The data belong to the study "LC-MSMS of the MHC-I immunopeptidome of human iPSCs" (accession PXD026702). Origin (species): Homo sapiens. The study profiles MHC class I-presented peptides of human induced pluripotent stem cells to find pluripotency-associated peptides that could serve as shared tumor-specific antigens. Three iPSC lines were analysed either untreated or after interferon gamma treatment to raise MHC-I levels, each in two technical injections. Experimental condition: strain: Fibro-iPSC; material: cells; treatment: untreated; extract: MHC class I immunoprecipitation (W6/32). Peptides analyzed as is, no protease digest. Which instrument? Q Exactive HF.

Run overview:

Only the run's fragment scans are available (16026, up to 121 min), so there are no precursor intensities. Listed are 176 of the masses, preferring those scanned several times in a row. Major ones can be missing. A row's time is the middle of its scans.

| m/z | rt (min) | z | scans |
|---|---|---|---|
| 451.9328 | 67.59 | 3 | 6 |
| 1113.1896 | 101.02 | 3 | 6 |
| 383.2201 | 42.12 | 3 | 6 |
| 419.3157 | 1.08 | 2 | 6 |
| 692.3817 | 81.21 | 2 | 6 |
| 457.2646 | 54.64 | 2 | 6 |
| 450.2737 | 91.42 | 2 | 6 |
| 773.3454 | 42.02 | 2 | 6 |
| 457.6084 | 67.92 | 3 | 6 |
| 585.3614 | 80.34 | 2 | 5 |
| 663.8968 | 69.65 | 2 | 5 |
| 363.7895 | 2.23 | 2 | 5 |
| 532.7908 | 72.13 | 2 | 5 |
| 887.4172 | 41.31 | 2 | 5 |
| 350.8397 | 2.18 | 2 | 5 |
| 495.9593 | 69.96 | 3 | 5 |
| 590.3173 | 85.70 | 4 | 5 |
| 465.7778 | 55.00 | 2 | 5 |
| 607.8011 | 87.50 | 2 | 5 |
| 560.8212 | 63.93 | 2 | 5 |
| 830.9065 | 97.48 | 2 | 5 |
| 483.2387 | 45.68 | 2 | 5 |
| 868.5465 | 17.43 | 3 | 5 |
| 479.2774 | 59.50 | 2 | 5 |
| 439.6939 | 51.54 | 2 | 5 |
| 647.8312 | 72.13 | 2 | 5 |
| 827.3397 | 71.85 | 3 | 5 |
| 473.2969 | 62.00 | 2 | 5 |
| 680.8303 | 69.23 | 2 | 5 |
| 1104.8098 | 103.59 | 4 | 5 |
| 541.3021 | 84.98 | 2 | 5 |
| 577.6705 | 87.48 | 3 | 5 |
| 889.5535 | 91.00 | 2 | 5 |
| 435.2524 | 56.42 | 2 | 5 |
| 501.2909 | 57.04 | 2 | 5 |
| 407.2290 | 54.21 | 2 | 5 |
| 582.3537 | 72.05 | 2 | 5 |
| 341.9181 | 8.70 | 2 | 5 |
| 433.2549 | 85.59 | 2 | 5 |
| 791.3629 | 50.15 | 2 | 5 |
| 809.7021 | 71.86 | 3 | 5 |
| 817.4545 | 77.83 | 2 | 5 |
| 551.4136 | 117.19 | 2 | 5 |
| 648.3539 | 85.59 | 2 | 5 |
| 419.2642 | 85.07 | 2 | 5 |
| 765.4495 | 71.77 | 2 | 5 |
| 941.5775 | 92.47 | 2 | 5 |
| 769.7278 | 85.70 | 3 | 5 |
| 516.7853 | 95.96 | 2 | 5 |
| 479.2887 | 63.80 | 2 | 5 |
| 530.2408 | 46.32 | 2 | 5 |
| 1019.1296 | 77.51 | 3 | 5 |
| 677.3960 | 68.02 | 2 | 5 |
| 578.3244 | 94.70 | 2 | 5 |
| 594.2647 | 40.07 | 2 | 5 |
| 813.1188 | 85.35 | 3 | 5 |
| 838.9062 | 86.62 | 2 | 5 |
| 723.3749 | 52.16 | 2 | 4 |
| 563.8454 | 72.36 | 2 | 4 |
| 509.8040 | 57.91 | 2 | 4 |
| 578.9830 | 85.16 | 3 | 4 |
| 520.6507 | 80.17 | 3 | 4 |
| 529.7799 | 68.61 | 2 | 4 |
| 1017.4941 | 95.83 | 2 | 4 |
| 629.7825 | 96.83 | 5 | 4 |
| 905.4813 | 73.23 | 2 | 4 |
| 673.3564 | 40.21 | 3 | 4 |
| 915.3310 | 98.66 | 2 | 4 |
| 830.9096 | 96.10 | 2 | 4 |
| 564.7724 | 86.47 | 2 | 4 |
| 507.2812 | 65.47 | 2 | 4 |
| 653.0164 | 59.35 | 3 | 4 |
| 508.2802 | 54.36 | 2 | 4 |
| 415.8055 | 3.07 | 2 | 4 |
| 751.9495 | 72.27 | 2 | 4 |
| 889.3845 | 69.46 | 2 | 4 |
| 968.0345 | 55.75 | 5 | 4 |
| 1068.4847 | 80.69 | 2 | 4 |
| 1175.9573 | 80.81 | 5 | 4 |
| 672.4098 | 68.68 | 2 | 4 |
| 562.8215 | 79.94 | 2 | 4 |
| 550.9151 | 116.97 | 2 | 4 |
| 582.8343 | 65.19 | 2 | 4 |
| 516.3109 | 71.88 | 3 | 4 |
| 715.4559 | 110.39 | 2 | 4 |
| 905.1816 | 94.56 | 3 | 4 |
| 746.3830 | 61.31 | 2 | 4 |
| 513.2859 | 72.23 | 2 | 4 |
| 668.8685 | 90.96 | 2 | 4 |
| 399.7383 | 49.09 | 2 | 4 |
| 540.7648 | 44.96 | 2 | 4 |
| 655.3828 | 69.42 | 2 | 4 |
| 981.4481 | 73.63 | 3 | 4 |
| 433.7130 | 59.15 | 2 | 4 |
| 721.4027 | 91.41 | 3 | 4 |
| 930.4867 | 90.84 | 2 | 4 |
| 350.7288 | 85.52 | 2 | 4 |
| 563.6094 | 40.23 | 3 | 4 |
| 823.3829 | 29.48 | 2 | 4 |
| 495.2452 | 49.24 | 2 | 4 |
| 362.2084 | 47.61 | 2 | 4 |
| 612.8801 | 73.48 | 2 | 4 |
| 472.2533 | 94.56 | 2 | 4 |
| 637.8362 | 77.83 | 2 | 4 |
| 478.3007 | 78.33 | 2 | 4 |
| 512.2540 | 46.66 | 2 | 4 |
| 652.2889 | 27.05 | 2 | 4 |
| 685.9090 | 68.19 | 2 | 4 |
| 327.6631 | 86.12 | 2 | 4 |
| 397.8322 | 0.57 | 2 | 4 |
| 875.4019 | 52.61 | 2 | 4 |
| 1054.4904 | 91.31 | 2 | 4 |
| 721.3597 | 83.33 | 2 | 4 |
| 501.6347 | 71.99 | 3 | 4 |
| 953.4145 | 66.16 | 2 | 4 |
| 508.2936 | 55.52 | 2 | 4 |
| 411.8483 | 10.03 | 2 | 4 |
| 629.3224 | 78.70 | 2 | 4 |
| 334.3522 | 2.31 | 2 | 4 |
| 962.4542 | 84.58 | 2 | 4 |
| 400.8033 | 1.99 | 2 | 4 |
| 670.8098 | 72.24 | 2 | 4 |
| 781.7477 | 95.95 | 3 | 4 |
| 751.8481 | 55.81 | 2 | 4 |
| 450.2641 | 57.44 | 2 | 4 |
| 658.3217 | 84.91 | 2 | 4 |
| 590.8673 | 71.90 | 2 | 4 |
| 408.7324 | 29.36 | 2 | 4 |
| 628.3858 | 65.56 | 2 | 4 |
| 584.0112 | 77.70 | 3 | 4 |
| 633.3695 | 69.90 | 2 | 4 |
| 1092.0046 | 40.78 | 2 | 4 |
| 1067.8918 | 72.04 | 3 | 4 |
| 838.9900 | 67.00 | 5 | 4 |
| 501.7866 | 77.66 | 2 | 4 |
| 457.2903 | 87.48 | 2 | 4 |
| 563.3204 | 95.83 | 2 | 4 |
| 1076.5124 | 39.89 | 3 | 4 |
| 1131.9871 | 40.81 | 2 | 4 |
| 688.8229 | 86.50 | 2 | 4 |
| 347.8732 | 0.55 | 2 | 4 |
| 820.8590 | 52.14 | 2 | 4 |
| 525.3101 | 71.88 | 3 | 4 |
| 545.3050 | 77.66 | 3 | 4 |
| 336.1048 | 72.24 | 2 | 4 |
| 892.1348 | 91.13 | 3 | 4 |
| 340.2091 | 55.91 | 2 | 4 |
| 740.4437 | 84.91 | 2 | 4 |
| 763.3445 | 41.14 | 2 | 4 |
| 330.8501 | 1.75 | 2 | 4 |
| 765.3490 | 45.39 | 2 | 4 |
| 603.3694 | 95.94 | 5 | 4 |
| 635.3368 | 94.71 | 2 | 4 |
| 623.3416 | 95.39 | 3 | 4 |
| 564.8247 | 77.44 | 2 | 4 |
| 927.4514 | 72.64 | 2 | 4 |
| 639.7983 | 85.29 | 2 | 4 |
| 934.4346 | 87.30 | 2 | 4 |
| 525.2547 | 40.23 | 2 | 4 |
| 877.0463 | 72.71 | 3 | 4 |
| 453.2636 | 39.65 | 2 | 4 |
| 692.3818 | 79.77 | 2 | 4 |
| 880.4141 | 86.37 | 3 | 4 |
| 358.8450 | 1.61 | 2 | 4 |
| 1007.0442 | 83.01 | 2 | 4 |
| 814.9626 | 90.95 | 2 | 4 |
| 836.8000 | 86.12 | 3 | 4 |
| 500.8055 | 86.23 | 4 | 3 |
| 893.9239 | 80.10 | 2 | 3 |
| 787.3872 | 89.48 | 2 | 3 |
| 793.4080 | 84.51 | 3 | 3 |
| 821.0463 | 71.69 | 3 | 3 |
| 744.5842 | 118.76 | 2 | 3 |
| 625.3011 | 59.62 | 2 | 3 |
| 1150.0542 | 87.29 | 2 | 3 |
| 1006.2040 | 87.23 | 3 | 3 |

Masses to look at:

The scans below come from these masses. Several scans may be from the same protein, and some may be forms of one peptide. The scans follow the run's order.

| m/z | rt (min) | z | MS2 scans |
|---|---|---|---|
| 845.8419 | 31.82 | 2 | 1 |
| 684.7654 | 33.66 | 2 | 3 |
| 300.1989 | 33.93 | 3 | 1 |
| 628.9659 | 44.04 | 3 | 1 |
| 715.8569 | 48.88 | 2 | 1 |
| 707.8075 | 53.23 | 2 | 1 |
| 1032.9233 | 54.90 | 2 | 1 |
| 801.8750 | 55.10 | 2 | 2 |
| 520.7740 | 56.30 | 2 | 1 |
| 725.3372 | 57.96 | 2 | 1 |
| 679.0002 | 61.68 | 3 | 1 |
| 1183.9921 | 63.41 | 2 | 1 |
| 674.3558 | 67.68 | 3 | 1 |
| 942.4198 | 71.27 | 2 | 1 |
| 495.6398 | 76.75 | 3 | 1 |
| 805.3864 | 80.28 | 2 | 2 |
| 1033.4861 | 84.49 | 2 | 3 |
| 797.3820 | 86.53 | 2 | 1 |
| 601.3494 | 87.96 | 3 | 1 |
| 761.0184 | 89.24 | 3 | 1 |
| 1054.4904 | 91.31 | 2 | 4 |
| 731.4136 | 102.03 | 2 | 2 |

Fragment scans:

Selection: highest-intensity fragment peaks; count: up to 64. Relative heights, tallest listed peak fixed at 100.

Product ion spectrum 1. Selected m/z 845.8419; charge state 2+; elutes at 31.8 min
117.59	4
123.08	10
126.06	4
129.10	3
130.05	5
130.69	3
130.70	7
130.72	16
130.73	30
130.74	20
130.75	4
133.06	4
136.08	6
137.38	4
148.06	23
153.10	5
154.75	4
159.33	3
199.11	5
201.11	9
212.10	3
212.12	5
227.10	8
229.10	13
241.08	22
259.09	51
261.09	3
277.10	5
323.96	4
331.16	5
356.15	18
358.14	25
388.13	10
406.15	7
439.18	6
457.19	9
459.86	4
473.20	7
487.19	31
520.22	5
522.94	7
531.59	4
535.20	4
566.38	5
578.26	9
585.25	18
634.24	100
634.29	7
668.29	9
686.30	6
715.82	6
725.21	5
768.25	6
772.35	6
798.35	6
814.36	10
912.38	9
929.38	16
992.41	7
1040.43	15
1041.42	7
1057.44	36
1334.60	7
Peptide: PEETQTQDQPMEEE [0.99]
From: Heat shock protein HSP 90-alpha (HSP90AA1, P07900) (or a close relative)
Assignments:
117.59	4	none
123.08	10	none
126.06	4	none
129.10	3	none
130.05	5	y1-H2O
130.69	3	none
130.70	7	none
130.72	16	none
130.73	30	none
130.74	20	none
130.75	4	none
133.06	4	none
136.08	6	none
137.38	4	none
148.06	23	y1
153.10	5	none
154.75	4	none
159.33	3	none
199.11	5	a2
201.11	9	internal PM-CO
212.10	3	none
212.12	5	none
227.10	8	b2
229.10	13	internal PM
241.08	22	none
259.09	51	y2-H2O
261.09	3	internal ME
277.10	5	y2
323.96	4	none
331.16	5	internal TQT
356.15	18	b3
358.14	25	internal PME
388.13	10	y3-H2O
406.15	7	y3
439.18	6	b4-H2O
457.19	9	b4
459.86	4	none
473.20	7	internal QTQD
487.19	31	internal PMEE
520.22	5	none
522.94	7	none
531.59	4	none
535.20	4	none
566.38	5	none
578.26	9	none
585.25	18	b5
634.24	100	y5
634.29	7	none
668.29	9	b6-H2O
686.30	6	b6
715.82	6	none
725.21	5	none
768.25	6	none
772.35	6	none
798.35	6	none
814.36	10	b7
912.38	9	none
929.38	16	b8
992.41	7	none
1040.43	15	none
1041.42	7	none
1057.44	36	b9
1334.60	7	none

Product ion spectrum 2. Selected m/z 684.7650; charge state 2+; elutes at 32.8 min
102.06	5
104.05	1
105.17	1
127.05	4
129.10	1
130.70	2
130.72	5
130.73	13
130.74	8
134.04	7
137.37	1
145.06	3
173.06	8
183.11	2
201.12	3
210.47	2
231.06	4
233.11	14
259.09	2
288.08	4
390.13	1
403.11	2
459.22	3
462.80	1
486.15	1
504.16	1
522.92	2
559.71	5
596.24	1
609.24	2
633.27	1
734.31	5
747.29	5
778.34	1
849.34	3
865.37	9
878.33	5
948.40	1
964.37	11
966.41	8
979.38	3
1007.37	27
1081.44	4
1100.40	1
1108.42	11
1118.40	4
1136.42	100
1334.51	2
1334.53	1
Peptide: GDDDTSRMEEVD [0.99]
From: Heat shock protein HSP 90-alpha (HSP90AA1, P07900)
Assignments:
102.06	5	imm E
104.05	1	imm M
105.17	1	none
127.05	4	none
129.10	1	none
130.70	2	none
130.72	5	none
130.73	13	none
130.74	8	none
134.04	7	y1
137.37	1	none
145.06	3	a2
173.06	8	b2
183.11	2	none
201.12	3	none
210.47	2	none
231.06	4	internal DD
233.11	14	y2
259.09	2	internal EE
288.08	4	b3
390.13	1	internal MEE
403.11	2	b4
459.22	3	none
462.80	1	none
486.15	1	b5-H2O
504.16	1	b5
522.92	2	none
559.71	5	b10-H2O++
596.24	1	none
609.24	2	b11-H2O++
633.27	1	none
734.31	5	none
747.29	5	b7
778.34	1	y6
849.34	3	none
865.37	9	y7
878.33	5	b8
948.40	1	y8-H2O
964.37	11	none
966.41	8	y8
979.38	3	a9
1007.37	27	b9
1081.44	4	y9
1100.40	1	none
1108.42	11	a10
1118.40	4	b10-H2O
1136.42	100	b10
1334.51	2	none
1334.53	1	none

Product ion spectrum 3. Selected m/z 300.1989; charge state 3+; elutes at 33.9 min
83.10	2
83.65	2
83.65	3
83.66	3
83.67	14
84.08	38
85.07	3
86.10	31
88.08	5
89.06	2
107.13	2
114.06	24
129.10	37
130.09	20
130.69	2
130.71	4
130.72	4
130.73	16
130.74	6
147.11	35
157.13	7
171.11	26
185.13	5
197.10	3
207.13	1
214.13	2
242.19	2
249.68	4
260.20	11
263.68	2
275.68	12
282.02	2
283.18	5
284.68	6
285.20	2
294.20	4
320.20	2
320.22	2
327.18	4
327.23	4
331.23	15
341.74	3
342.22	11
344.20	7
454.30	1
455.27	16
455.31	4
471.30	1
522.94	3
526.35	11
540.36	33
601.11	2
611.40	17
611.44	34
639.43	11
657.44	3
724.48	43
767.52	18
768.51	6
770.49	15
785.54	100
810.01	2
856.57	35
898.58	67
Peptide: [+42.0106]-AGRKLALK [0.75] / GRIQIALK [0.25]
The fragments do not clearly separate these candidates.
From: ATP synthase peripheral stalk subunit d, mitochondrial (ATP5PD, O75947), if the peptide is right
Assignments, taking the likeliest candidate:
83.10	2	none
83.65	2	none
83.65	3	none
83.66	3	none
83.67	14	none
84.08	38	imm K-NH3
85.07	3	none
86.10	31	imm L/I
88.08	5	none
89.06	2	none
107.13	2	none
114.06	24	b1
129.10	37	y1-H2O
130.09	20	y1-NH3
130.69	2	none
130.71	4	none
130.72	4	none
130.73	16	none
130.74	6	none
147.11	35	y1
157.13	7	none
171.11	26	none
185.13	5	none
197.10	3	none
207.13	1	none
214.13	2	none
242.19	2	y2-H2O
249.68	4	none
260.20	11	y2
263.68	2	none
275.68	12	b5-H2O++
282.02	2	none
283.18	5	none
284.68	6	b5++
285.20	2	none
294.20	4	parent-H2O+++
320.20	2	b6++
320.22	2	none
327.18	4	b3
327.23	4	none
331.23	15	y3
341.74	3	none
342.22	11	internal GRK
344.20	7	none
454.30	1	none
455.27	16	b4
455.31	4	internal GRKL
471.30	1	none
522.94	3	none
526.35	11	none
540.36	33	none
601.11	2	none
611.40	17	none
611.44	34	none
639.43	11	none
657.44	3	none
724.48	43	none
767.52	18	none
768.51	6	y7-NH3
770.49	15	none
785.54	100	y7
810.01	2	none
856.57	35	none
898.58	67	parent

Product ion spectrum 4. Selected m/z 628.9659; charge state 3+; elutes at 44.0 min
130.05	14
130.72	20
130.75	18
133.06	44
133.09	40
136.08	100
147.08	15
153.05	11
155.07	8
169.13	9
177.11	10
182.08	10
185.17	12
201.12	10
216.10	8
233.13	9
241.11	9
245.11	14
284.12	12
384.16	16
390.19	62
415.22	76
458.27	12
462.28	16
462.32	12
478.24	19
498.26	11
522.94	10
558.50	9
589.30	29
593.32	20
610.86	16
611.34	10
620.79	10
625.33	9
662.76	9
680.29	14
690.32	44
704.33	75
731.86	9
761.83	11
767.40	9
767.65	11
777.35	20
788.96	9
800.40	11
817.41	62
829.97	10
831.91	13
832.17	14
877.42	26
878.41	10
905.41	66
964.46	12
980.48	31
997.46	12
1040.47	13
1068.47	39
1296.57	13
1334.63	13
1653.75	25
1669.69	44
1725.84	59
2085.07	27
Peptide: SRFSPDSQYIDNRSVN [0.99]
From: Partitioning defective 3 homolog (PARD3, Q8TEW0)
Assignments:
130.05	14	none
130.72	20	none
130.75	18	none
133.06	44	y1
133.09	40	none
136.08	100	imm Y
147.08	15	none
153.05	11	none
155.07	8	none
169.13	9	none
177.11	10	none
182.08	10	none
185.17	12	none
201.12	10	none
216.10	8	internal SQ
233.13	9	none
241.11	9	none
245.11	14	none
284.12	12	none
384.16	16	none
390.19	62	none
415.22	76	none
458.27	12	none
462.28	16	none
462.32	12	none
478.24	19	b4
498.26	11	none
522.94	10	none
558.50	9	none
589.30	29	y5
593.32	20	none
610.86	16	none
611.34	10	none
620.79	10	none
625.33	9	none
662.76	9	none
680.29	14	none
690.32	44	b6
704.33	75	y6
731.86	9	none
761.83	11	none
767.40	9	none
767.65	11	none
777.35	20	b7
788.96	9	none
800.40	11	none
817.41	62	y7
829.97	10	none
831.91	13	none
832.17	14	none
877.42	26	a8
878.41	10	none
905.41	66	b8
964.46	12	none
980.48	31	y8
997.46	12	none
1040.47	13	none
1068.47	39	b9
1296.57	13	b11
1334.63	13	none
1653.75	25	b14
1669.69	44	none
1725.84	59	none
2085.07	27	none

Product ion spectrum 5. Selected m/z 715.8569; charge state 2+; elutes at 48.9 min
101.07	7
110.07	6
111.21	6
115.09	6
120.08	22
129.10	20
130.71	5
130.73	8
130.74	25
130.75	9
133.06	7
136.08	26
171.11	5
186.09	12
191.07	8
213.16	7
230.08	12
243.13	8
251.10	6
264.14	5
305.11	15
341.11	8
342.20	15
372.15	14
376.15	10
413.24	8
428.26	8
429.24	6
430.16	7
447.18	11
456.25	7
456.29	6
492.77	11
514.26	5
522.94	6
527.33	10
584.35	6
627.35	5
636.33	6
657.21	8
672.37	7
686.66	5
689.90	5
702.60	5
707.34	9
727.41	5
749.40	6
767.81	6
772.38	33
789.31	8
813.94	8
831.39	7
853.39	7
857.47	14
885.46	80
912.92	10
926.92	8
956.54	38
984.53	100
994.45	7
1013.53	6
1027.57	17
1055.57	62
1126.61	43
Peptide: IREGMGQLVAANDG [0.99]
From: Pygopus homolog 2 (PYGO2, Q9BRQ0)
Assignments:
101.07	7	imm Q
110.07	6	none
111.21	6	none
115.09	6	none
120.08	22	none
129.10	20	none
130.71	5	none
130.73	8	none
130.74	25	none
130.75	9	none
133.06	7	none
136.08	26	none
171.11	5	internal VA
186.09	12	internal GQ
191.07	8	y2
213.16	7	internal LV
230.08	12	internal ND
243.13	8	none
251.10	6	none
264.14	5	none
305.11	15	y3
341.11	8	none
342.20	15	none
372.15	14	internal AAND
376.15	10	y4
413.24	8	none
428.26	8	a4
429.24	6	none
430.16	7	y5-NH3
447.18	11	y5
456.25	7	b4
456.29	6	none
492.77	11	b9++
514.26	5	none
522.94	6	none
527.33	10	none
584.35	6	none
627.35	5	none
636.33	6	none
657.21	8	none
672.37	7	none
686.66	5	none
689.90	5	none
702.60	5	none
707.34	9	parent-NH3++
727.41	5	none
749.40	6	none
767.81	6	none
772.38	33	b7
789.31	8	none
813.94	8	none
831.39	7	none
853.39	7	none
857.47	14	a8
885.46	80	b8
912.92	10	none
926.92	8	none
956.54	38	a9
984.53	100	b9
994.45	7	none
1013.53	6	none
1027.57	17	a10
1055.57	62	b10
1126.61	43	b11

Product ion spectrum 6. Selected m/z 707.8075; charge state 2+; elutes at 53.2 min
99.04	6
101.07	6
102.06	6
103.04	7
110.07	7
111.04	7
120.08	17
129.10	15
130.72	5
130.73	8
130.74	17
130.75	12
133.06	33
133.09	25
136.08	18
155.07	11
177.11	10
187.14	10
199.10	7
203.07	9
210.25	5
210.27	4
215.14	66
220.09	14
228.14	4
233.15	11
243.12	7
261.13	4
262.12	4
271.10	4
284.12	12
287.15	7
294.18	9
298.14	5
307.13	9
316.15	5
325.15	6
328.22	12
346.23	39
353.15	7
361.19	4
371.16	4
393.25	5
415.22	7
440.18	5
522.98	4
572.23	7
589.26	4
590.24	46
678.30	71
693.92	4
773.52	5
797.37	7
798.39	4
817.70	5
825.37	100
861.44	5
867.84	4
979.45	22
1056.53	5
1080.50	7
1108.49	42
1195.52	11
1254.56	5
Peptide: FRQMDFPGESSN [0.99]
From: Zinc finger protein 638 (ZNF638, Q14966)
Assignments:
99.04	6	none
101.07	6	imm Q
102.06	6	imm E
103.04	7	none
110.07	7	none
111.04	7	none
120.08	17	imm F
129.10	15	none
130.72	5	none
130.73	8	none
130.74	17	none
130.75	12	none
133.06	33	y1
133.09	25	none
136.08	18	none
155.07	11	none
177.11	10	none
187.14	10	none
199.10	7	none
203.07	9	y2-NH3
210.25	5	none
210.27	4	none
215.14	66	none
220.09	14	y2
228.14	4	none
233.15	11	none
243.12	7	none
261.13	4	none
262.12	4	none
271.10	4	none
284.12	12	internal PGE
287.15	7	b2-NH3
294.18	9	none
298.14	5	none
307.13	9	y3
316.15	5	none
325.15	6	none
328.22	12	none
346.23	39	none
353.15	7	none
361.19	4	none
371.16	4	internal PGES
393.25	5	none
415.22	7	none
440.18	5	none
522.98	4	none
572.23	7	y6-H2O
589.26	4	b10-H2O++
590.24	46	y6
678.30	71	b5
693.92	4	none
773.52	5	none
797.37	7	a6
798.39	4	none
817.70	5	none
825.37	100	b6
861.44	5	none
867.84	4	none
979.45	22	b8
1056.53	5	none
1080.50	7	a9
1108.49	42	b9
1195.52	11	b10
1254.56	5	none

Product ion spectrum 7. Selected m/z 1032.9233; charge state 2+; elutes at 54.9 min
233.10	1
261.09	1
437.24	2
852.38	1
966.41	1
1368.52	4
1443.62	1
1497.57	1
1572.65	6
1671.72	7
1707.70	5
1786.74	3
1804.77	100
Peptide: EMPPLEGDDDTSRMEEVD [0.90]
From: Heat shock protein HSP 90-alpha (HSP90AA1, P07900)
Assignments:
233.10	1	a2
261.09	1	b2
437.24	2	internal PPLE
852.38	1	none
966.41	1	y8
1368.52	4	y12
1443.62	1	b13
1497.57	1	y13
1572.65	6	none
1671.72	7	none
1707.70	5	y15
1786.74	3	y16-H2O
1804.77	100	y16

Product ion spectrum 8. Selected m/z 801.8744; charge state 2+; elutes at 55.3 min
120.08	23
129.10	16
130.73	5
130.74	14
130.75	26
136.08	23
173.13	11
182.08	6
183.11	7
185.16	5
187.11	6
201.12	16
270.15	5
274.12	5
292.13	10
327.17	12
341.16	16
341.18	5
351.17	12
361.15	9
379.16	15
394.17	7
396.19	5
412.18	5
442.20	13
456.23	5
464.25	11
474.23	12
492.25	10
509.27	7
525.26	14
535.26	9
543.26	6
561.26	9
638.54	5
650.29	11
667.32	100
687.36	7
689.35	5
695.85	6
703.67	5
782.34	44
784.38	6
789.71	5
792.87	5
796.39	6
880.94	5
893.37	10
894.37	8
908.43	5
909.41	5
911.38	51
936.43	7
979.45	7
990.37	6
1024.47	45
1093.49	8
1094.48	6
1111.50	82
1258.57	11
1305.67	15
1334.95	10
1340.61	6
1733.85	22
Peptide: LSSGFSLEDPQTHAN [0.99]
From: Heat shock protein HSP 90-alpha (HSP90AA1, P07900)
Assignments:
120.08	23	imm F
129.10	16	none
130.73	5	none
130.74	14	none
130.75	26	none
136.08	23	none
173.13	11	a2
182.08	6	none
183.11	7	b2-H2O
185.16	5	none
187.11	6	none
201.12	16	b2
270.15	5	b3-H2O
274.12	5	internal SGF-H2O
292.13	10	internal SGF
327.17	12	b4-H2O
341.16	16	y3
341.18	5	none
351.17	12	none
361.15	9	none
379.16	15	internal SSGF
394.17	7	none
396.19	5	none
412.18	5	none
442.20	13	y4
456.23	5	none
464.25	11	a5
474.23	12	b5-H2O
492.25	10	b5
509.27	7	none
525.26	14	none
535.26	9	internal PQTHA
543.26	6	none
561.26	9	b6-H2O
638.54	5	none
650.29	11	y6-NH3
667.32	100	y6
687.36	7	none
689.35	5	none
695.85	6	none
703.67	5	none
782.34	44	y7
784.38	6	none
789.71	5	none
792.87	5	parent-H2O++
796.39	6	none
880.94	5	none
893.37	10	y8-H2O
894.37	8	y8-NH3
908.43	5	none
909.41	5	none
911.38	51	y8
936.43	7	b9
979.45	7	none
990.37	6	none
1024.47	45	y9
1093.49	8	y10-H2O
1094.48	6	y10-NH3
1111.50	82	y10
1258.57	11	y11
1305.67	15	none
1334.95	10	none
1340.61	6	none
1733.85	22	none

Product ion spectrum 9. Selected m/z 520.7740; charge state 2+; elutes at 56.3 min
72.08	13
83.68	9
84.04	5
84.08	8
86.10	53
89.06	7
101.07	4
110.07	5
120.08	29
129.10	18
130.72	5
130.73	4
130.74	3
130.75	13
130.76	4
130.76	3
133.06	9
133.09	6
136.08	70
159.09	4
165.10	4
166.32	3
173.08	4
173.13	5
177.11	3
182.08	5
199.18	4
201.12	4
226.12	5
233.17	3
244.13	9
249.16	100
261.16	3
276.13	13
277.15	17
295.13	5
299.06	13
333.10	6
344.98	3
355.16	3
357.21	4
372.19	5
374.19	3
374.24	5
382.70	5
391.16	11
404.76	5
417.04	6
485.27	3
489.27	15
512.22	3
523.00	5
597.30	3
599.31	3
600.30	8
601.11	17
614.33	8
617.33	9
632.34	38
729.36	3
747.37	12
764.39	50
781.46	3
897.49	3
Peptide: YIFQDKIN [0.98]
From: Serine/threonine-protein phosphatase 2A 55 kDa regulatory subunit B delta isoform (PPP2R2D, Q66LE6)
Assignments:
72.08	13	none
83.68	9	none
84.04	5	imm Q-NH3
84.08	8	imm K-NH3
86.10	53	imm L/I
89.06	7	none
101.07	4	imm Q
110.07	5	none
120.08	29	imm F
129.10	18	none
130.72	5	none
130.73	4	none
130.74	3	none
130.75	13	none
130.76	4	none
130.76	3	none
133.06	9	y1
133.09	6	none
136.08	70	imm Y
159.09	4	none
165.10	4	none
166.32	3	none
173.08	4	none
173.13	5	none
177.11	3	none
182.08	5	none
199.18	4	none
201.12	4	none
226.12	5	none
233.17	3	internal IF-CO
244.13	9	internal DK
249.16	100	a2
261.16	3	internal IF
276.13	13	internal FQ
277.15	17	b2
295.13	5	none
299.06	13	none
333.10	6	none
344.98	3	none
355.16	3	none
357.21	4	y3-NH3
372.19	5	internal QDK
374.19	3	y6-NH3++
374.24	5	y3
382.70	5	y6++
391.16	11	internal FQD
404.76	5	none
417.04	6	none
485.27	3	internal QDKI
489.27	15	y4
512.22	3	none
523.00	5	none
597.30	3	none
599.31	3	y5-H2O
600.30	8	y5-NH3
601.11	17	none
614.33	8	none
617.33	9	y5
632.34	38	none
729.36	3	none
747.37	12	y6-NH3
764.39	50	y6
781.46	3	none
897.49	3	none

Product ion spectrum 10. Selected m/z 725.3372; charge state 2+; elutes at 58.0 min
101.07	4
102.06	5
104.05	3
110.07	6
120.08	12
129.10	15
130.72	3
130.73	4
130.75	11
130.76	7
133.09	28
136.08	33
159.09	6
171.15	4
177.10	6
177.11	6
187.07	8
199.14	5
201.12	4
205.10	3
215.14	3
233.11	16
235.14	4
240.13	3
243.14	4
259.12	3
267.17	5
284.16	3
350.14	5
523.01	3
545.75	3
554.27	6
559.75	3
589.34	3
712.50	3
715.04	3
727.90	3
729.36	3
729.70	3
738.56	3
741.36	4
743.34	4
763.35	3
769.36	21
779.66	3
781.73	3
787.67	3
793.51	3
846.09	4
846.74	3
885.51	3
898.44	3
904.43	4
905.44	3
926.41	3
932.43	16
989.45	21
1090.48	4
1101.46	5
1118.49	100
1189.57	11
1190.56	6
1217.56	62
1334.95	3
Peptide: RSYFSQYGEVVD [0.99]
From: DAZ-associated protein 1 (DAZAP1, Q96EP5)
Assignments:
101.07	4	imm Q
102.06	5	imm E
104.05	3	none
110.07	6	none
120.08	12	imm F
129.10	15	none
130.72	3	none
130.73	4	none
130.75	11	none
130.76	7	none
133.09	28	none
136.08	33	imm Y
159.09	6	none
171.15	4	internal VV-CO
177.10	6	none
177.11	6	none
187.07	8	internal GE
199.14	5	internal VV
201.12	4	none
205.10	3	none
215.14	3	none
233.11	16	y2
235.14	4	none
240.13	3	none
243.14	4	none
259.12	3	none
267.17	5	none
284.16	3	none
350.14	5	internal YGE
523.01	3	none
545.75	3	none
554.27	6	b4
559.75	3	b9++
589.34	3	none
712.50	3	none
715.04	3	none
727.90	3	none
729.36	3	none
729.70	3	none
738.56	3	none
741.36	4	a6
743.34	4	none
763.35	3	none
769.36	21	b6
779.66	3	none
781.73	3	none
787.67	3	none
793.51	3	none
846.09	4	none
846.74	3	none
885.51	3	none
898.44	3	none
904.43	4	a7
905.44	3	none
926.41	3	none
932.43	16	b7
989.45	21	b8
1090.48	4	none
1101.46	5	b9-NH3
1118.49	100	b9
1189.57	11	a10
1190.56	6	none
1217.56	62	b10
1334.95	3	none

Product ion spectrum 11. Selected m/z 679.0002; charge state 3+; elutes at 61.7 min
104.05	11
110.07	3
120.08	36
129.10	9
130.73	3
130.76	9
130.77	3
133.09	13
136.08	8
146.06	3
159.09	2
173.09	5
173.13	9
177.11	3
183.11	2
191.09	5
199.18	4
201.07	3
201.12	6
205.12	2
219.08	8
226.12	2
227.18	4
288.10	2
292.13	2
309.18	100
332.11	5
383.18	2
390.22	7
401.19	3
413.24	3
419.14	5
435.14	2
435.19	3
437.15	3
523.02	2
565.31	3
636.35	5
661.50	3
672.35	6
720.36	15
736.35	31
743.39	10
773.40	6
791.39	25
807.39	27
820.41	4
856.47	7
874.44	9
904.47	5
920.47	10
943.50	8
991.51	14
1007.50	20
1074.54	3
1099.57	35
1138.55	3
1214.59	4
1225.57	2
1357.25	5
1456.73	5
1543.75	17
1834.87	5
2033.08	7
Against scan 8, the neutral mass is about 432.24 Da heavier. Recurring here: that scan's b2. Shifted by that mass: that scan's y3 to 773.40 (y6 here), y4 to 874.44 (y7 here), y6 to 1099.57 (y9 here), y7 to 1214.59 (y10 here), y9 to 1456.73 (y12 here).
Peptide: LSSGFSLEDPQTHANRIY [0.99]
From: Heat shock protein HSP 90-alpha (HSP90AA1, P07900)
Assignments:
104.05	11	none
110.07	3	imm H
120.08	36	imm F
129.10	9	none
130.73	3	none
130.76	9	none
130.77	3	none
133.09	13	none
136.08	8	imm Y
146.06	3	none
159.09	2	none
173.09	5	none
173.13	9	a2
177.11	3	none
183.11	2	b2-H2O
191.09	5	none
199.18	4	none
201.07	3	none
201.12	6	b2
205.12	2	none
219.08	8	none
226.12	2	none
227.18	4	none
288.10	2	none
292.13	2	internal SGF
309.18	100	none
332.11	5	none
383.18	2	none
390.22	7	none
401.19	3	none
413.24	3	none
419.14	5	none
435.14	2	none
435.19	3	none
437.15	3	none
523.02	2	none
565.31	3	y4
636.35	5	y5
661.50	3	none
672.35	6	none
720.36	15	y12-NH3++
736.35	31	none
743.39	10	none
773.40	6	y6
791.39	25	none
807.39	27	none
820.41	4	none
856.47	7	none
874.44	9	y7
904.47	5	none
920.47	10	none
943.50	8	none
991.51	14	none
1007.50	20	none
1074.54	3	none
1099.57	35	y9
1138.55	3	none
1214.59	4	y10
1225.57	2	none
1357.25	5	none
1456.73	5	y12
1543.75	17	y13
1834.87	5	y16
2033.08	7	none

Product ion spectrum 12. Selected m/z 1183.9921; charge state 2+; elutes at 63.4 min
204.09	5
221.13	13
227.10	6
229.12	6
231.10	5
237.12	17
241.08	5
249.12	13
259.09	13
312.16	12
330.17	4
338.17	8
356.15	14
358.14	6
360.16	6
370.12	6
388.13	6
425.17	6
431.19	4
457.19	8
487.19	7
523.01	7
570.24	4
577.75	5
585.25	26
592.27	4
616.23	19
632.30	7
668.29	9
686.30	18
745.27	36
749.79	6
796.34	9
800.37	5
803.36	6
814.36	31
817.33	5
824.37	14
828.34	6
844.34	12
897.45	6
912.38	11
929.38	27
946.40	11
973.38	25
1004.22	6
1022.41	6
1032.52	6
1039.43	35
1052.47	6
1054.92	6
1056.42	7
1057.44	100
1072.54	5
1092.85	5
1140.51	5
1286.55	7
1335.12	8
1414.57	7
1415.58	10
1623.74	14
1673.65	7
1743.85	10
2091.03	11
Against scan 1, this peptide measures about 676.30 Da heavier. Recurring here: that scan's b2, b3, b4, b5, b6, b7, b8 and b9. Shifted by that mass: scan 1's y1 to 824.37 (y7 here).
Peptide: PEETQTQDQPMEEEEVETFA [0.99]
From: Heat shock protein HSP 90-alpha (HSP90AA1, P07900) (or a close relative)
Assignments:
204.09	5	none
221.13	13	internal TF-CO
227.10	6	b2
229.12	6	internal EV
231.10	5	internal ET
237.12	17	y2
241.08	5	internal EE-H2O
249.12	13	internal TF
259.09	13	internal EE
312.16	12	internal VET-H2O
330.17	4	internal VET
338.17	8	y3
356.15	14	b3
358.14	6	internal PME
360.16	6	none
370.12	6	internal EEE-H2O
388.13	6	internal EEE
425.17	6	none
431.19	4	none
457.19	8	b4
487.19	7	internal PMEE
523.01	7	none
570.24	4	none
577.75	5	none
585.25	26	b5
592.27	4	none
616.23	19	internal PMEEE
632.30	7	none
668.29	9	b6-H2O
686.30	18	b6
745.27	36	internal PMEEEE
749.79	6	none
796.34	9	b7-H2O
800.37	5	none
803.36	6	none
814.36	31	b7
817.33	5	none
824.37	14	y7
828.34	6	none
844.34	12	none
897.45	6	none
912.38	11	none
929.38	27	b8
946.40	11	none
973.38	25	none
1004.22	6	none
1022.41	6	none
1032.52	6	none
1039.43	35	b9-H2O
1052.47	6	none
1054.92	6	none
1056.42	7	none
1057.44	100	b9
1072.54	5	none
1092.85	5	none
1140.51	5	none
1286.55	7	none
1335.12	8	none
1414.57	7	b12
1415.58	10	none
1623.74	14	none
1673.65	7	none
1743.85	10	none
2091.03	11	none

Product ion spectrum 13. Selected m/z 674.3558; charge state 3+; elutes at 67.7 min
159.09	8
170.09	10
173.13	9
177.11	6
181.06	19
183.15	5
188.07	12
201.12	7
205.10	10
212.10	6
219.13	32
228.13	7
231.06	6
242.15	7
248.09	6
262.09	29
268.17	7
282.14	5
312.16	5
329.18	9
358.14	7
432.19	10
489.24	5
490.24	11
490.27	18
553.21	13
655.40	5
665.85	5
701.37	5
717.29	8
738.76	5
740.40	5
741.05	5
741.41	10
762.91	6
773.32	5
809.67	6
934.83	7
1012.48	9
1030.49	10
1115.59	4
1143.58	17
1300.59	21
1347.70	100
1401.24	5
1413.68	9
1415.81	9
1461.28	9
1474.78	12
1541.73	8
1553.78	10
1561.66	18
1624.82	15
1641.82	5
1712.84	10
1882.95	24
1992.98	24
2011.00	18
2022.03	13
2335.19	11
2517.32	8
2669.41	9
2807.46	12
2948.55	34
Peptide: unknown

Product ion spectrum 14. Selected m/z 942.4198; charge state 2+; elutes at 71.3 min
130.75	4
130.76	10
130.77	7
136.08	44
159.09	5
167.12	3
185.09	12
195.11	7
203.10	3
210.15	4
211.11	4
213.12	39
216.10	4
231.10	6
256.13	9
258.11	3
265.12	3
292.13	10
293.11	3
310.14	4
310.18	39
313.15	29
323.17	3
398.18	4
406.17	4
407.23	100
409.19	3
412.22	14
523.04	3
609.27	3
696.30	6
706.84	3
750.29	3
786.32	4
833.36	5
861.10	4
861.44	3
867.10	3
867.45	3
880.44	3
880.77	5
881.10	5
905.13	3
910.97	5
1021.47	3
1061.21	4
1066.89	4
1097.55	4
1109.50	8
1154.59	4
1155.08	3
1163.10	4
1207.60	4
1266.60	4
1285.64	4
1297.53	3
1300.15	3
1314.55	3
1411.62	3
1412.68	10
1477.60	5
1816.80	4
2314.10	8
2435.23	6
Peptide: YQNPWNYGQYYPPPP [0.90]
From: Pre-mRNA-processing factor 39 (PRPF39, Q86UA1)
Assignments:
130.75	4	none
130.76	10	none
130.77	7	none
136.08	44	imm Y
159.09	5	imm W
167.12	3	none
185.09	12	none
195.11	7	y2-H2O
203.10	3	none
210.15	4	none
211.11	4	none
213.12	39	y2
216.10	4	none
231.10	6	none
256.13	9	none
258.11	3	none
265.12	3	none
292.13	10	b2
293.11	3	none
310.14	4	none
310.18	39	y3
313.15	29	none
323.17	3	none
398.18	4	internal NPW
406.17	4	b3
407.23	100	y4
409.19	3	none
412.22	14	none
523.04	3	none
609.27	3	none
696.30	6	none
706.84	3	none
750.29	3	none
786.32	4	b6-NH3
833.36	5	none
861.10	4	none
861.44	3	none
867.10	3	none
867.45	3	none
880.44	3	none
880.77	5	none
881.10	5	none
905.13	3	none
910.97	5	none
1021.47	3	none
1061.21	4	none
1066.89	4	none
1097.55	4	none
1109.50	8	none
1154.59	4	none
1155.08	3	none
1163.10	4	none
1207.60	4	none
1266.60	4	none
1285.64	4	none
1297.53	3	b10-NH3
1300.15	3	none
1314.55	3	b10
1411.62	3	none
1412.68	10	none
1477.60	5	none
1816.80	4	none
2314.10	8	none
2435.23	6	none

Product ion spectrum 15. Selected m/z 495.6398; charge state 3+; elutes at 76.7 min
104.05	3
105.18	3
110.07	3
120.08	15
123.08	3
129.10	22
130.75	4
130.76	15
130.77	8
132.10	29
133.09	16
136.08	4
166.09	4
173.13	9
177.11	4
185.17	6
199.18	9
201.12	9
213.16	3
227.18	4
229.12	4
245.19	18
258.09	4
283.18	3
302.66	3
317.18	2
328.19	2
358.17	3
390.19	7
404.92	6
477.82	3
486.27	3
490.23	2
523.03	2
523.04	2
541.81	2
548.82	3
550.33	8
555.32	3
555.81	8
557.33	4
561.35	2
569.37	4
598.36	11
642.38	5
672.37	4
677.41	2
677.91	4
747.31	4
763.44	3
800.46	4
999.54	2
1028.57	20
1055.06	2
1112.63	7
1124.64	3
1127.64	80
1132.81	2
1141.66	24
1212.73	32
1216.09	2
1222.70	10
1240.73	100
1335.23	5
Peptide: KNDKSVKDLVILL [0.99]
From: Heat shock protein HSP 90-alpha (HSP90AA1, P07900) (or a close relative)
Assignments:
104.05	3	none
105.18	3	none
110.07	3	none
120.08	15	none
123.08	3	none
129.10	22	none
130.75	4	none
130.76	15	none
130.77	8	none
132.10	29	y1
133.09	16	none
136.08	4	none
166.09	4	none
173.13	9	none
177.11	4	none
185.17	6	internal LV-CO
199.18	9	none
201.12	9	internal DL-CO
213.16	3	internal LV
227.18	4	y2-H2O
229.12	4	internal DL
245.19	18	y2
258.09	4	none
283.18	3	none
302.66	3	none
317.18	2	none
328.19	2	internal DLV
358.17	3	b3
390.19	7	none
404.92	6	none
477.82	3	none
486.27	3	b4
490.23	2	none
523.03	2	none
523.04	2	none
541.81	2	none
548.82	3	none
550.33	8	none
555.32	3	b10-H2O++
555.81	8	b10-NH3++
557.33	4	none
561.35	2	none
569.37	4	none
598.36	11	none
642.38	5	none
672.37	4	b6
677.41	2	b12++
677.91	4	none
747.31	4	none
763.44	3	none
800.46	4	b7
999.54	2	none
1028.57	20	b9
1055.06	2	none
1112.63	7	none
1124.64	3	none
1127.64	80	b10
1132.81	2	none
1141.66	24	none
1212.73	32	a11
1216.09	2	none
1222.70	10	none
1240.73	100	b11
1335.23	5	none

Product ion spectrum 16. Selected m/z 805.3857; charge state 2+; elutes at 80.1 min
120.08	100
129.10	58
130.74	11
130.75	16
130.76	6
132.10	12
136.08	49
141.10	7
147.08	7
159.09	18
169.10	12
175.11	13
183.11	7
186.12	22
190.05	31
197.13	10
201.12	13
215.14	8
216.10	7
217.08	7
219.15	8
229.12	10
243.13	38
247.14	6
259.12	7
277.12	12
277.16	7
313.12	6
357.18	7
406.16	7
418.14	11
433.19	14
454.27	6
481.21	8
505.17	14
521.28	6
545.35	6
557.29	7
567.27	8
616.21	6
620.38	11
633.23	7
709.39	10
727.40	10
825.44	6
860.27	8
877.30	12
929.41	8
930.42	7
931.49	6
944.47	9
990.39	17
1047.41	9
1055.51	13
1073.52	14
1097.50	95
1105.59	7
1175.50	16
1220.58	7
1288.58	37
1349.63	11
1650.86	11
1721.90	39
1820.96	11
Peptide: [+42.0106]-M[+15.9949]NNSGADEIGKLFVG [0.90]
From: DAZ-associated protein 1 (DAZAP1, Q96EP5)
Assignments:
120.08	100	imm F
129.10	58	none
130.74	11	none
130.75	16	none
130.76	6	none
132.10	12	none
136.08	49	none
141.10	7	none
147.08	7	none
159.09	18	none
169.10	12	none
175.11	13	y2
183.11	7	none
186.12	22	none
190.05	31	b1
197.13	10	none
201.12	13	none
215.14	8	none
216.10	7	internal SGA
217.08	7	none
219.15	8	none
229.12	10	none
243.13	38	none
247.14	6	none
259.12	7	none
277.12	12	none
277.16	7	none
313.12	6	none
357.18	7	none
406.16	7	none
418.14	11	b3
433.19	14	none
454.27	6	none
481.21	8	none
505.17	14	b4
521.28	6	none
545.35	6	none
557.29	7	none
567.27	8	none
616.21	6	b6-NH3
620.38	11	y6
633.23	7	b6
709.39	10	none
727.40	10	none
825.44	6	none
860.27	8	b8-NH3
877.30	12	b8
929.41	8	none
930.42	7	none
931.49	6	none
944.47	9	none
990.39	17	b9
1047.41	9	b10
1055.51	13	none
1073.52	14	none
1097.50	95	none
1105.59	7	y11
1175.50	16	b11
1220.58	7	none
1288.58	37	b12
1349.63	11	none
1650.86	11	none
1721.90	39	none
1820.96	11	none

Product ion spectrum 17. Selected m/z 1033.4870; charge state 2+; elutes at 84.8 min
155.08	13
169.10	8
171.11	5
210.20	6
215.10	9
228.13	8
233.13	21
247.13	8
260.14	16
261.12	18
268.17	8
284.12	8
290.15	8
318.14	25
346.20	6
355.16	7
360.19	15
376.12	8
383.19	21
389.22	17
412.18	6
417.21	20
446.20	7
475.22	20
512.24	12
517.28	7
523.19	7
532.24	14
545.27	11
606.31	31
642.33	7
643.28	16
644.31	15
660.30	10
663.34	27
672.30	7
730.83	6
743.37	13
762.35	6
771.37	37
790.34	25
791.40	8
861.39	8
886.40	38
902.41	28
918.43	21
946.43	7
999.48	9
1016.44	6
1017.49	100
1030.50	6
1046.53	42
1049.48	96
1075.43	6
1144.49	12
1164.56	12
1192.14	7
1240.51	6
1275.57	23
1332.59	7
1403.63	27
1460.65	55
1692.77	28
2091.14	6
Peptide: MKPAVDEMFPEGAGPYVDL [0.99]
From: COP9 signalosome complex subunit 9 (COPS9, Q8WXC6)
Assignments:
155.08	13	internal GP
169.10	8	internal PA
171.11	5	internal AV
210.20	6	none
215.10	9	internal VD
228.13	8	none
233.13	21	internal PY-CO
247.13	8	y2
260.14	16	b2
261.12	18	internal PY
268.17	8	internal PAV
284.12	8	internal PEG
290.15	8	none
318.14	25	internal GPY
346.20	6	y3
355.16	7	internal PEGA
360.19	15	internal PYV
376.12	8	internal DEM
383.19	21	internal PAVD
389.22	17	none
412.18	6	internal PEGAG
417.21	20	internal GPYV
446.20	7	none
475.22	20	internal PYVD
512.24	12	internal PAVDE
517.28	7	none
523.19	7	internal DEMF
532.24	14	none
545.27	11	none
606.31	31	y5
642.33	7	b6
643.28	16	internal PAVDEM
644.31	15	none
660.30	10	none
663.34	27	y6
672.30	7	none
730.83	6	b14++
743.37	13	a7
762.35	6	none
771.37	37	b7
790.34	25	none
791.40	8	y8
861.39	8	none
886.40	38	none
902.41	28	b8
918.43	21	none
946.43	7	none
999.48	9	y10-H2O
1016.44	6	none
1017.49	100	y10
1030.50	6	none
1046.53	42	none
1049.48	96	b9
1075.43	6	none
1144.49	12	none
1164.56	12	y11
1192.14	7	none
1240.51	6	none
1275.57	23	b11
1332.59	7	b12
1403.63	27	b13
1460.65	55	b14
1692.77	28	none
2091.14	6	none

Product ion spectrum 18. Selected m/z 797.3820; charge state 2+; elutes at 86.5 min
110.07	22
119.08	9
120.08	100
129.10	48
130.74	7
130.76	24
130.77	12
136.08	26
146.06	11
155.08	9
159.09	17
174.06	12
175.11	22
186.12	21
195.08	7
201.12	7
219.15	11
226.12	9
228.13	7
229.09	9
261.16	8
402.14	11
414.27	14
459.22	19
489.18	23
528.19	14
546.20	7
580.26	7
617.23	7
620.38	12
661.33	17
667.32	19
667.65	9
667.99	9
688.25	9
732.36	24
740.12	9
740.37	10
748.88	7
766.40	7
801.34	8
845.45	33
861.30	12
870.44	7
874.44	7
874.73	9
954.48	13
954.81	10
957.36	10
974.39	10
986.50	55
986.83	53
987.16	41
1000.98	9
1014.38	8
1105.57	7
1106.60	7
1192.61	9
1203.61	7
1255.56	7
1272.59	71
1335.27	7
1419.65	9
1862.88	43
Compared with scan 16, the neutral mass is about 16.01 Da lighter. The peaks in common include that scan's y2 and y6. Moved by the same mass: scan 16's b6 to 617.23, b8 to 861.30, b9 to 974.39, b12 to 1272.59.
Peptide: [+42.0106]-MNNSGADEIGKLFVG [0.99]
From: DAZ-associated protein 1 (DAZAP1, Q96EP5)
Assignments:
110.07	22	none
119.08	9	none
120.08	100	imm F
129.10	48	none
130.74	7	none
130.76	24	none
130.77	12	none
136.08	26	none
146.06	11	a1
155.08	9	none
159.09	17	none
174.06	12	b1
175.11	22	y2
186.12	21	none
195.08	7	none
201.12	7	none
219.15	11	none
226.12	9	none
228.13	7	none
229.09	9	none
261.16	8	none
402.14	11	b3
414.27	14	none
459.22	19	none
489.18	23	b4
528.19	14	b5-H2O
546.20	7	b5
580.26	7	b11++
617.23	7	b6
620.38	12	y6
661.33	17	none
667.32	19	none
667.65	9	none
667.99	9	none
688.25	9	none
732.36	24	none
740.12	9	none
740.37	10	none
748.88	7	none
766.40	7	none
801.34	8	none
845.45	33	none
861.30	12	b8
870.44	7	none
874.44	7	none
874.73	9	none
954.48	13	none
954.81	10	none
957.36	10	b9-NH3
974.39	10	b9
986.50	55	none
986.83	53	none
987.16	41	none
1000.98	9	none
1014.38	8	b10-NH3
1105.57	7	none
1106.60	7	none
1192.61	9	y12
1203.61	7	none
1255.56	7	b12-NH3
1272.59	71	b12
1335.27	7	none
1419.65	9	b13
1862.88	43	none

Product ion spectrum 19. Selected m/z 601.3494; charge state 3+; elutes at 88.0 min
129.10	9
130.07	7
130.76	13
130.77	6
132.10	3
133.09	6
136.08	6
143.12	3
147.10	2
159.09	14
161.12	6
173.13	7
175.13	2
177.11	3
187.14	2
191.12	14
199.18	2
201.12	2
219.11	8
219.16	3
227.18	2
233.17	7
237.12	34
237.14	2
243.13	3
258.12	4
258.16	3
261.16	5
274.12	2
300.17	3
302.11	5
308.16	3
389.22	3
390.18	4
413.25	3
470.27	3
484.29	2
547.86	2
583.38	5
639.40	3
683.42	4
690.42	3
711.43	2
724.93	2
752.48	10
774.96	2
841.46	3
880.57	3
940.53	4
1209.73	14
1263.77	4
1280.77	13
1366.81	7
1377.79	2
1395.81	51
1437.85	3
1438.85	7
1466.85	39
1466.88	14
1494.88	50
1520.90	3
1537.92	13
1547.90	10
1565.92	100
Peptide: [+42.0106]-AGRKLALKTIDWVAFA [0.99]
From: ATP synthase peripheral stalk subunit d, mitochondrial (ATP5PD, O75947)
Assignments:
129.10	9	none
130.07	7	none
130.76	13	none
130.77	6	none
132.10	3	none
133.09	6	none
136.08	6	none
143.12	3	none
147.10	2	none
159.09	14	imm W
161.12	6	none
173.13	7	none
175.13	2	none
177.11	3	none
187.14	2	none
191.12	14	none
199.18	2	none
201.12	2	none
219.11	8	y2-H2O
219.16	3	none
227.18	2	none
233.17	7	none
237.12	34	y2
237.14	2	none
243.13	3	none
258.12	4	none
258.16	3	none
261.16	5	none
274.12	2	internal DW-CO
300.17	3	none
302.11	5	internal DW
308.16	3	y3
389.22	3	y4-H2O
390.18	4	none
413.25	3	none
470.27	3	none
484.29	2	none
547.86	2	b10++
583.38	5	none
639.40	3	b6
683.42	4	none
690.42	3	none
711.43	2	none
724.93	2	none
752.48	10	b7
774.96	2	b14-NH3++
841.46	3	none
880.57	3	b8
940.53	4	none
1209.73	14	b11
1263.77	4	none
1280.77	13	none
1366.81	7	none
1377.79	2	b12-H2O
1395.81	51	b12
1437.85	3	none
1438.85	7	none
1466.85	39	none
1466.88	14	a13
1494.88	50	b13
1520.90	3	none
1537.92	13	a14
1547.90	10	b14-H2O
1565.92	100	b14

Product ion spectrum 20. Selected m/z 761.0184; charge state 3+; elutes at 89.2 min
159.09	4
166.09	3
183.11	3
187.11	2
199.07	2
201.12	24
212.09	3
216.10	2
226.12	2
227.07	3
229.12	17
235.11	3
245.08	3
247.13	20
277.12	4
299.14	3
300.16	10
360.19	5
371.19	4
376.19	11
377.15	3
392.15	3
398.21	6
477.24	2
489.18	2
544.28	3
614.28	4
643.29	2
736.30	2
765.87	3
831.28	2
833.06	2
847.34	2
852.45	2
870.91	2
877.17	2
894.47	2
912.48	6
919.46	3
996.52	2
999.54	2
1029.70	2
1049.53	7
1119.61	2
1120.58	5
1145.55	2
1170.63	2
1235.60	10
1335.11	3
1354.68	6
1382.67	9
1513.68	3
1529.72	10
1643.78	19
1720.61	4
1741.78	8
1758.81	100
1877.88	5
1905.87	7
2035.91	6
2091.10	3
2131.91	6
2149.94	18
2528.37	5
Peptide: DLAANEKAVHADFFNDFEDL [0.99]
From: COP9 signalosome complex subunit 9 (COPS9, Q8WXC6)
Assignments:
159.09	4	none
166.09	3	none
183.11	3	none
187.11	2	none
199.07	2	none
201.12	24	a2
212.09	3	none
216.10	2	none
226.12	2	none
227.07	3	internal ED-H2O
229.12	17	b2
235.11	3	none
245.08	3	internal ED
247.13	20	y2
277.12	4	internal FE
299.14	3	none
300.16	10	b3
360.19	5	none
371.19	4	b4
376.19	11	none
377.15	3	internal FND
392.15	3	internal DFE
398.21	6	b8-H2O++
477.24	2	none
489.18	2	none
544.28	3	none
614.28	4	b6
643.29	2	none
736.30	2	none
765.87	3	none
831.28	2	none
833.06	2	none
847.34	2	none
852.45	2	none
870.91	2	b16-H2O++
877.17	2	none
894.47	2	b9-H2O
912.48	6	b9
919.46	3	none
996.52	2	none
999.54	2	none
1029.70	2	none
1049.53	7	b10
1119.61	2	none
1120.58	5	b11
1145.55	2	none
1170.63	2	none
1235.60	10	b12
1335.11	3	none
1354.68	6	a13
1382.67	9	b13
1513.68	3	none
1529.72	10	none
1643.78	19	b15
1720.61	4	none
1741.78	8	b16-NH3
1758.81	100	b16
1877.88	5	a17
1905.87	7	b17
2035.91	6	y18-NH3
2091.10	3	none
2131.91	6	none
2149.94	18	b19
2528.37	5	none

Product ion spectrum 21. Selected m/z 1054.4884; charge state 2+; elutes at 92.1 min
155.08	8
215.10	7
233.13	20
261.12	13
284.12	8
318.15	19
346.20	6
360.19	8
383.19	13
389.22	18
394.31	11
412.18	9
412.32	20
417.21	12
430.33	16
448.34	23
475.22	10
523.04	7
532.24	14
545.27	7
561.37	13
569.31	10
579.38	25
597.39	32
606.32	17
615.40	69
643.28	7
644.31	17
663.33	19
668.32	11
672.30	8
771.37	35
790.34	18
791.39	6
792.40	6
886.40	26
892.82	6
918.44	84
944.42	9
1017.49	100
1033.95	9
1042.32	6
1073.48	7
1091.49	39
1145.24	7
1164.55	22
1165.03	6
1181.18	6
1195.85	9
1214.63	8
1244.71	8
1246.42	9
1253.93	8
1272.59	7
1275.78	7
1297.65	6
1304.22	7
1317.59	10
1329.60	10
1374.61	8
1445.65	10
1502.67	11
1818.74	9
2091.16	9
Against scan 17, the neutral mass is about 42.00 Da heavier. Recurring here: that scan's y3, y5, y6, y8, y10 and y11. Moved by the same mass: scan 17's b8 to 944.42, b9 to 1091.49, b11 to 1317.59, b12 to 1374.61, b13 to 1445.65.
Peptide: [+42.0106]-MKPAVDEMFPEGAGPYVDL [0.85]
From: COP9 signalosome complex subunit 9 (COPS9, Q8WXC6)
Assignments:
155.08	8	none
215.10	7	none
233.13	20	none
261.12	13	none
284.12	8	internal PEG
318.15	19	internal GPY
346.20	6	y3
360.19	8	internal PYV
383.19	13	internal PAVD
389.22	18	none
394.31	11	none
412.18	9	internal PEGAG
412.32	20	none
417.21	12	internal GPYV
430.33	16	none
448.34	23	none
475.22	10	internal PYVD
523.04	7	none
532.24	14	none
545.27	7	none
561.37	13	none
569.31	10	b5
579.38	25	none
597.39	32	none
606.32	17	y5
615.40	69	none
643.28	7	internal PAVDEM
644.31	17	none
663.33	19	y6
668.32	11	none
672.30	8	none
771.37	35	none
790.34	18	none
791.39	6	y8
792.40	6	none
886.40	26	none
892.82	6	none
918.44	84	none
944.42	9	b8
1017.49	100	y10
1033.95	9	none
1042.32	6	none
1073.48	7	b9-H2O
1091.49	39	b9
1145.24	7	none
1164.55	22	y11
1165.03	6	none
1181.18	6	none
1195.85	9	none
1214.63	8	none
1244.71	8	none
1246.42	9	none
1253.93	8	none
1272.59	7	none
1275.78	7	none
1297.65	6	none
1304.22	7	none
1317.59	10	b11
1329.60	10	none
1374.61	8	b12
1445.65	10	b13
1502.67	11	b14
1818.74	9	none
2091.16	9	none

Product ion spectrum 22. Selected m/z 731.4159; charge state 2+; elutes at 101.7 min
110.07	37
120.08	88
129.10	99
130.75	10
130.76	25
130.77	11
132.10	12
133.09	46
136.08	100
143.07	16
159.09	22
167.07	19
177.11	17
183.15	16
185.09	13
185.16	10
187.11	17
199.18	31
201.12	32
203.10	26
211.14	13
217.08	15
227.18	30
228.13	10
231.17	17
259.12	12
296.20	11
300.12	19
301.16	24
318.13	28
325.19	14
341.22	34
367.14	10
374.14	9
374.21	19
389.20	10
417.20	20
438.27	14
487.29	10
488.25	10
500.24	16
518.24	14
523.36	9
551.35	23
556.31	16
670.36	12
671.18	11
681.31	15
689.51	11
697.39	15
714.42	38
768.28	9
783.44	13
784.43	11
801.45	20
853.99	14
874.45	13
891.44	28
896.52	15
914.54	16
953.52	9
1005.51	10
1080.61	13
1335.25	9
Peptide: ILNPIYSITTDVL [0.99]
From: Heterogeneous nuclear ribonucleoprotein L (HNRNPL, P14866)
Assignments:
110.07	37	none
120.08	88	none
129.10	99	none
130.75	10	none
130.76	25	none
130.77	11	none
132.10	12	y1
133.09	46	none
136.08	100	imm Y
143.07	16	none
159.09	22	none
167.07	19	none
177.11	17	none
183.15	16	none
185.09	13	none
185.16	10	none
187.11	17	none
199.18	31	a2
201.12	32	none
203.10	26	none
211.14	13	none
217.08	15	none
227.18	30	b2
228.13	10	none
231.17	17	y2
259.12	12	none
296.20	11	none
300.12	19	internal TTD-H2O
301.16	24	none
318.13	28	internal TTD
325.19	14	internal LNP
341.22	34	b3
367.14	10	none
374.14	9	none
374.21	19	internal PIY
389.20	10	none
417.20	20	internal TTDV
438.27	14	b4
487.29	10	none
488.25	10	internal NPIY
500.24	16	none
518.24	14	none
523.36	9	a5
551.35	23	b5
556.31	16	none
670.36	12	none
671.18	11	none
681.31	15	none
689.51	11	none
697.39	15	b6-NH3
714.42	38	b6
768.28	9	none
783.44	13	b7-H2O
784.43	11	b7-NH3
801.45	20	b7
853.99	14	none
874.45	13	none
891.44	28	none
896.52	15	b8-H2O
914.54	16	b8
953.52	9	none
1005.51	10	none
1080.61	13	none
1335.25	9	none

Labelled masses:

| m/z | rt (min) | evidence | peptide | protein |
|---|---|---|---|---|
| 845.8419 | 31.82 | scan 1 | PEETQTQDQPMEEE | HSP90AA1 (or a close relative) |
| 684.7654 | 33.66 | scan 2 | GDDDTSRMEEVD | HSP90AA1 |
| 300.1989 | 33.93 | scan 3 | [+42.0106]-AGRKLALK (uncertain) | ATP5PD, if the peptide is right |
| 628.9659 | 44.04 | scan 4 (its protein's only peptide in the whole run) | SRFSPDSQYIDNRSVN | PARD3 (rests on one peptide) |
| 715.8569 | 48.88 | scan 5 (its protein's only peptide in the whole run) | IREGMGQLVAANDG | PYGO2 (rests on one peptide) |
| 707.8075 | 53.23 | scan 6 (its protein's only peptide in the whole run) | FRQMDFPGESSN | ZNF638 (rests on one peptide) |
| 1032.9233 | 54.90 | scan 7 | EMPPLEGDDDTSRMEEVD | HSP90AA1 |
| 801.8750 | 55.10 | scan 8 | LSSGFSLEDPQTHAN | HSP90AA1 |
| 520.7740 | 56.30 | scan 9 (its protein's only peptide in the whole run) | YIFQDKIN | PPP2R2D (rests on one peptide) |
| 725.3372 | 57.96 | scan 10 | RSYFSQYGEVVD | DAZAP1 |
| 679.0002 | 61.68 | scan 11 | LSSGFSLEDPQTHANRIY | HSP90AA1 |
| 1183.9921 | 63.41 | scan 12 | PEETQTQDQPMEEEEVETFA | HSP90AA1 (or a close relative) |
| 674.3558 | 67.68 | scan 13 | no label | - |
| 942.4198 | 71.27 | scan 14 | YQNPWNYGQYYPPPP | PRPF39 |
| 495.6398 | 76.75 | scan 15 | KNDKSVKDLVILL | HSP90AA1 (or a close relative) |
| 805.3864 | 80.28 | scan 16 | [+42.0106]-M[+15.9949]NNSGADEIGKLFVG | DAZAP1 |
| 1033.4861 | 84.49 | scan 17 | MKPAVDEMFPEGAGPYVDL | COPS9 |
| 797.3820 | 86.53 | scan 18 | [+42.0106]-MNNSGADEIGKLFVG | DAZAP1 |
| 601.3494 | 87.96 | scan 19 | [+42.0106]-AGRKLALKTIDWVAFA | ATP5PD |
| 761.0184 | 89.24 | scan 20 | DLAANEKAVHADFFNDFEDL | COPS9 |
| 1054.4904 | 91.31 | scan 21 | [+42.0106]-MKPAVDEMFPEGAGPYVDL | COPS9 |
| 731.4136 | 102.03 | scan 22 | ILNPIYSITTDVL | HNRNPL |

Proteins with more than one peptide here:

- Scans 1, 2, 7, 8, 11, 12 and 15: 7 peptides of Heat shock protein HSP 90-alpha (HSP90AA1, P07900). These scans cover residues 2-21, 654-666, 672-689 and 715-732 of its 732 residues. 3 of the peptides could also come from a close relative.
- Scans 10, 16 and 18: 2 peptides of DAZ-associated protein 1 (DAZAP1, Q96EP5). These scans cover residues 1-15 and 27-38 of its 407 residues.
- Scans 17, 20 and 21: 2 peptides of COP9 signalosome complex subunit 9 (COPS9, Q8WXC6). These scans cover residues 1-19 and 31-50 of its 57 residues.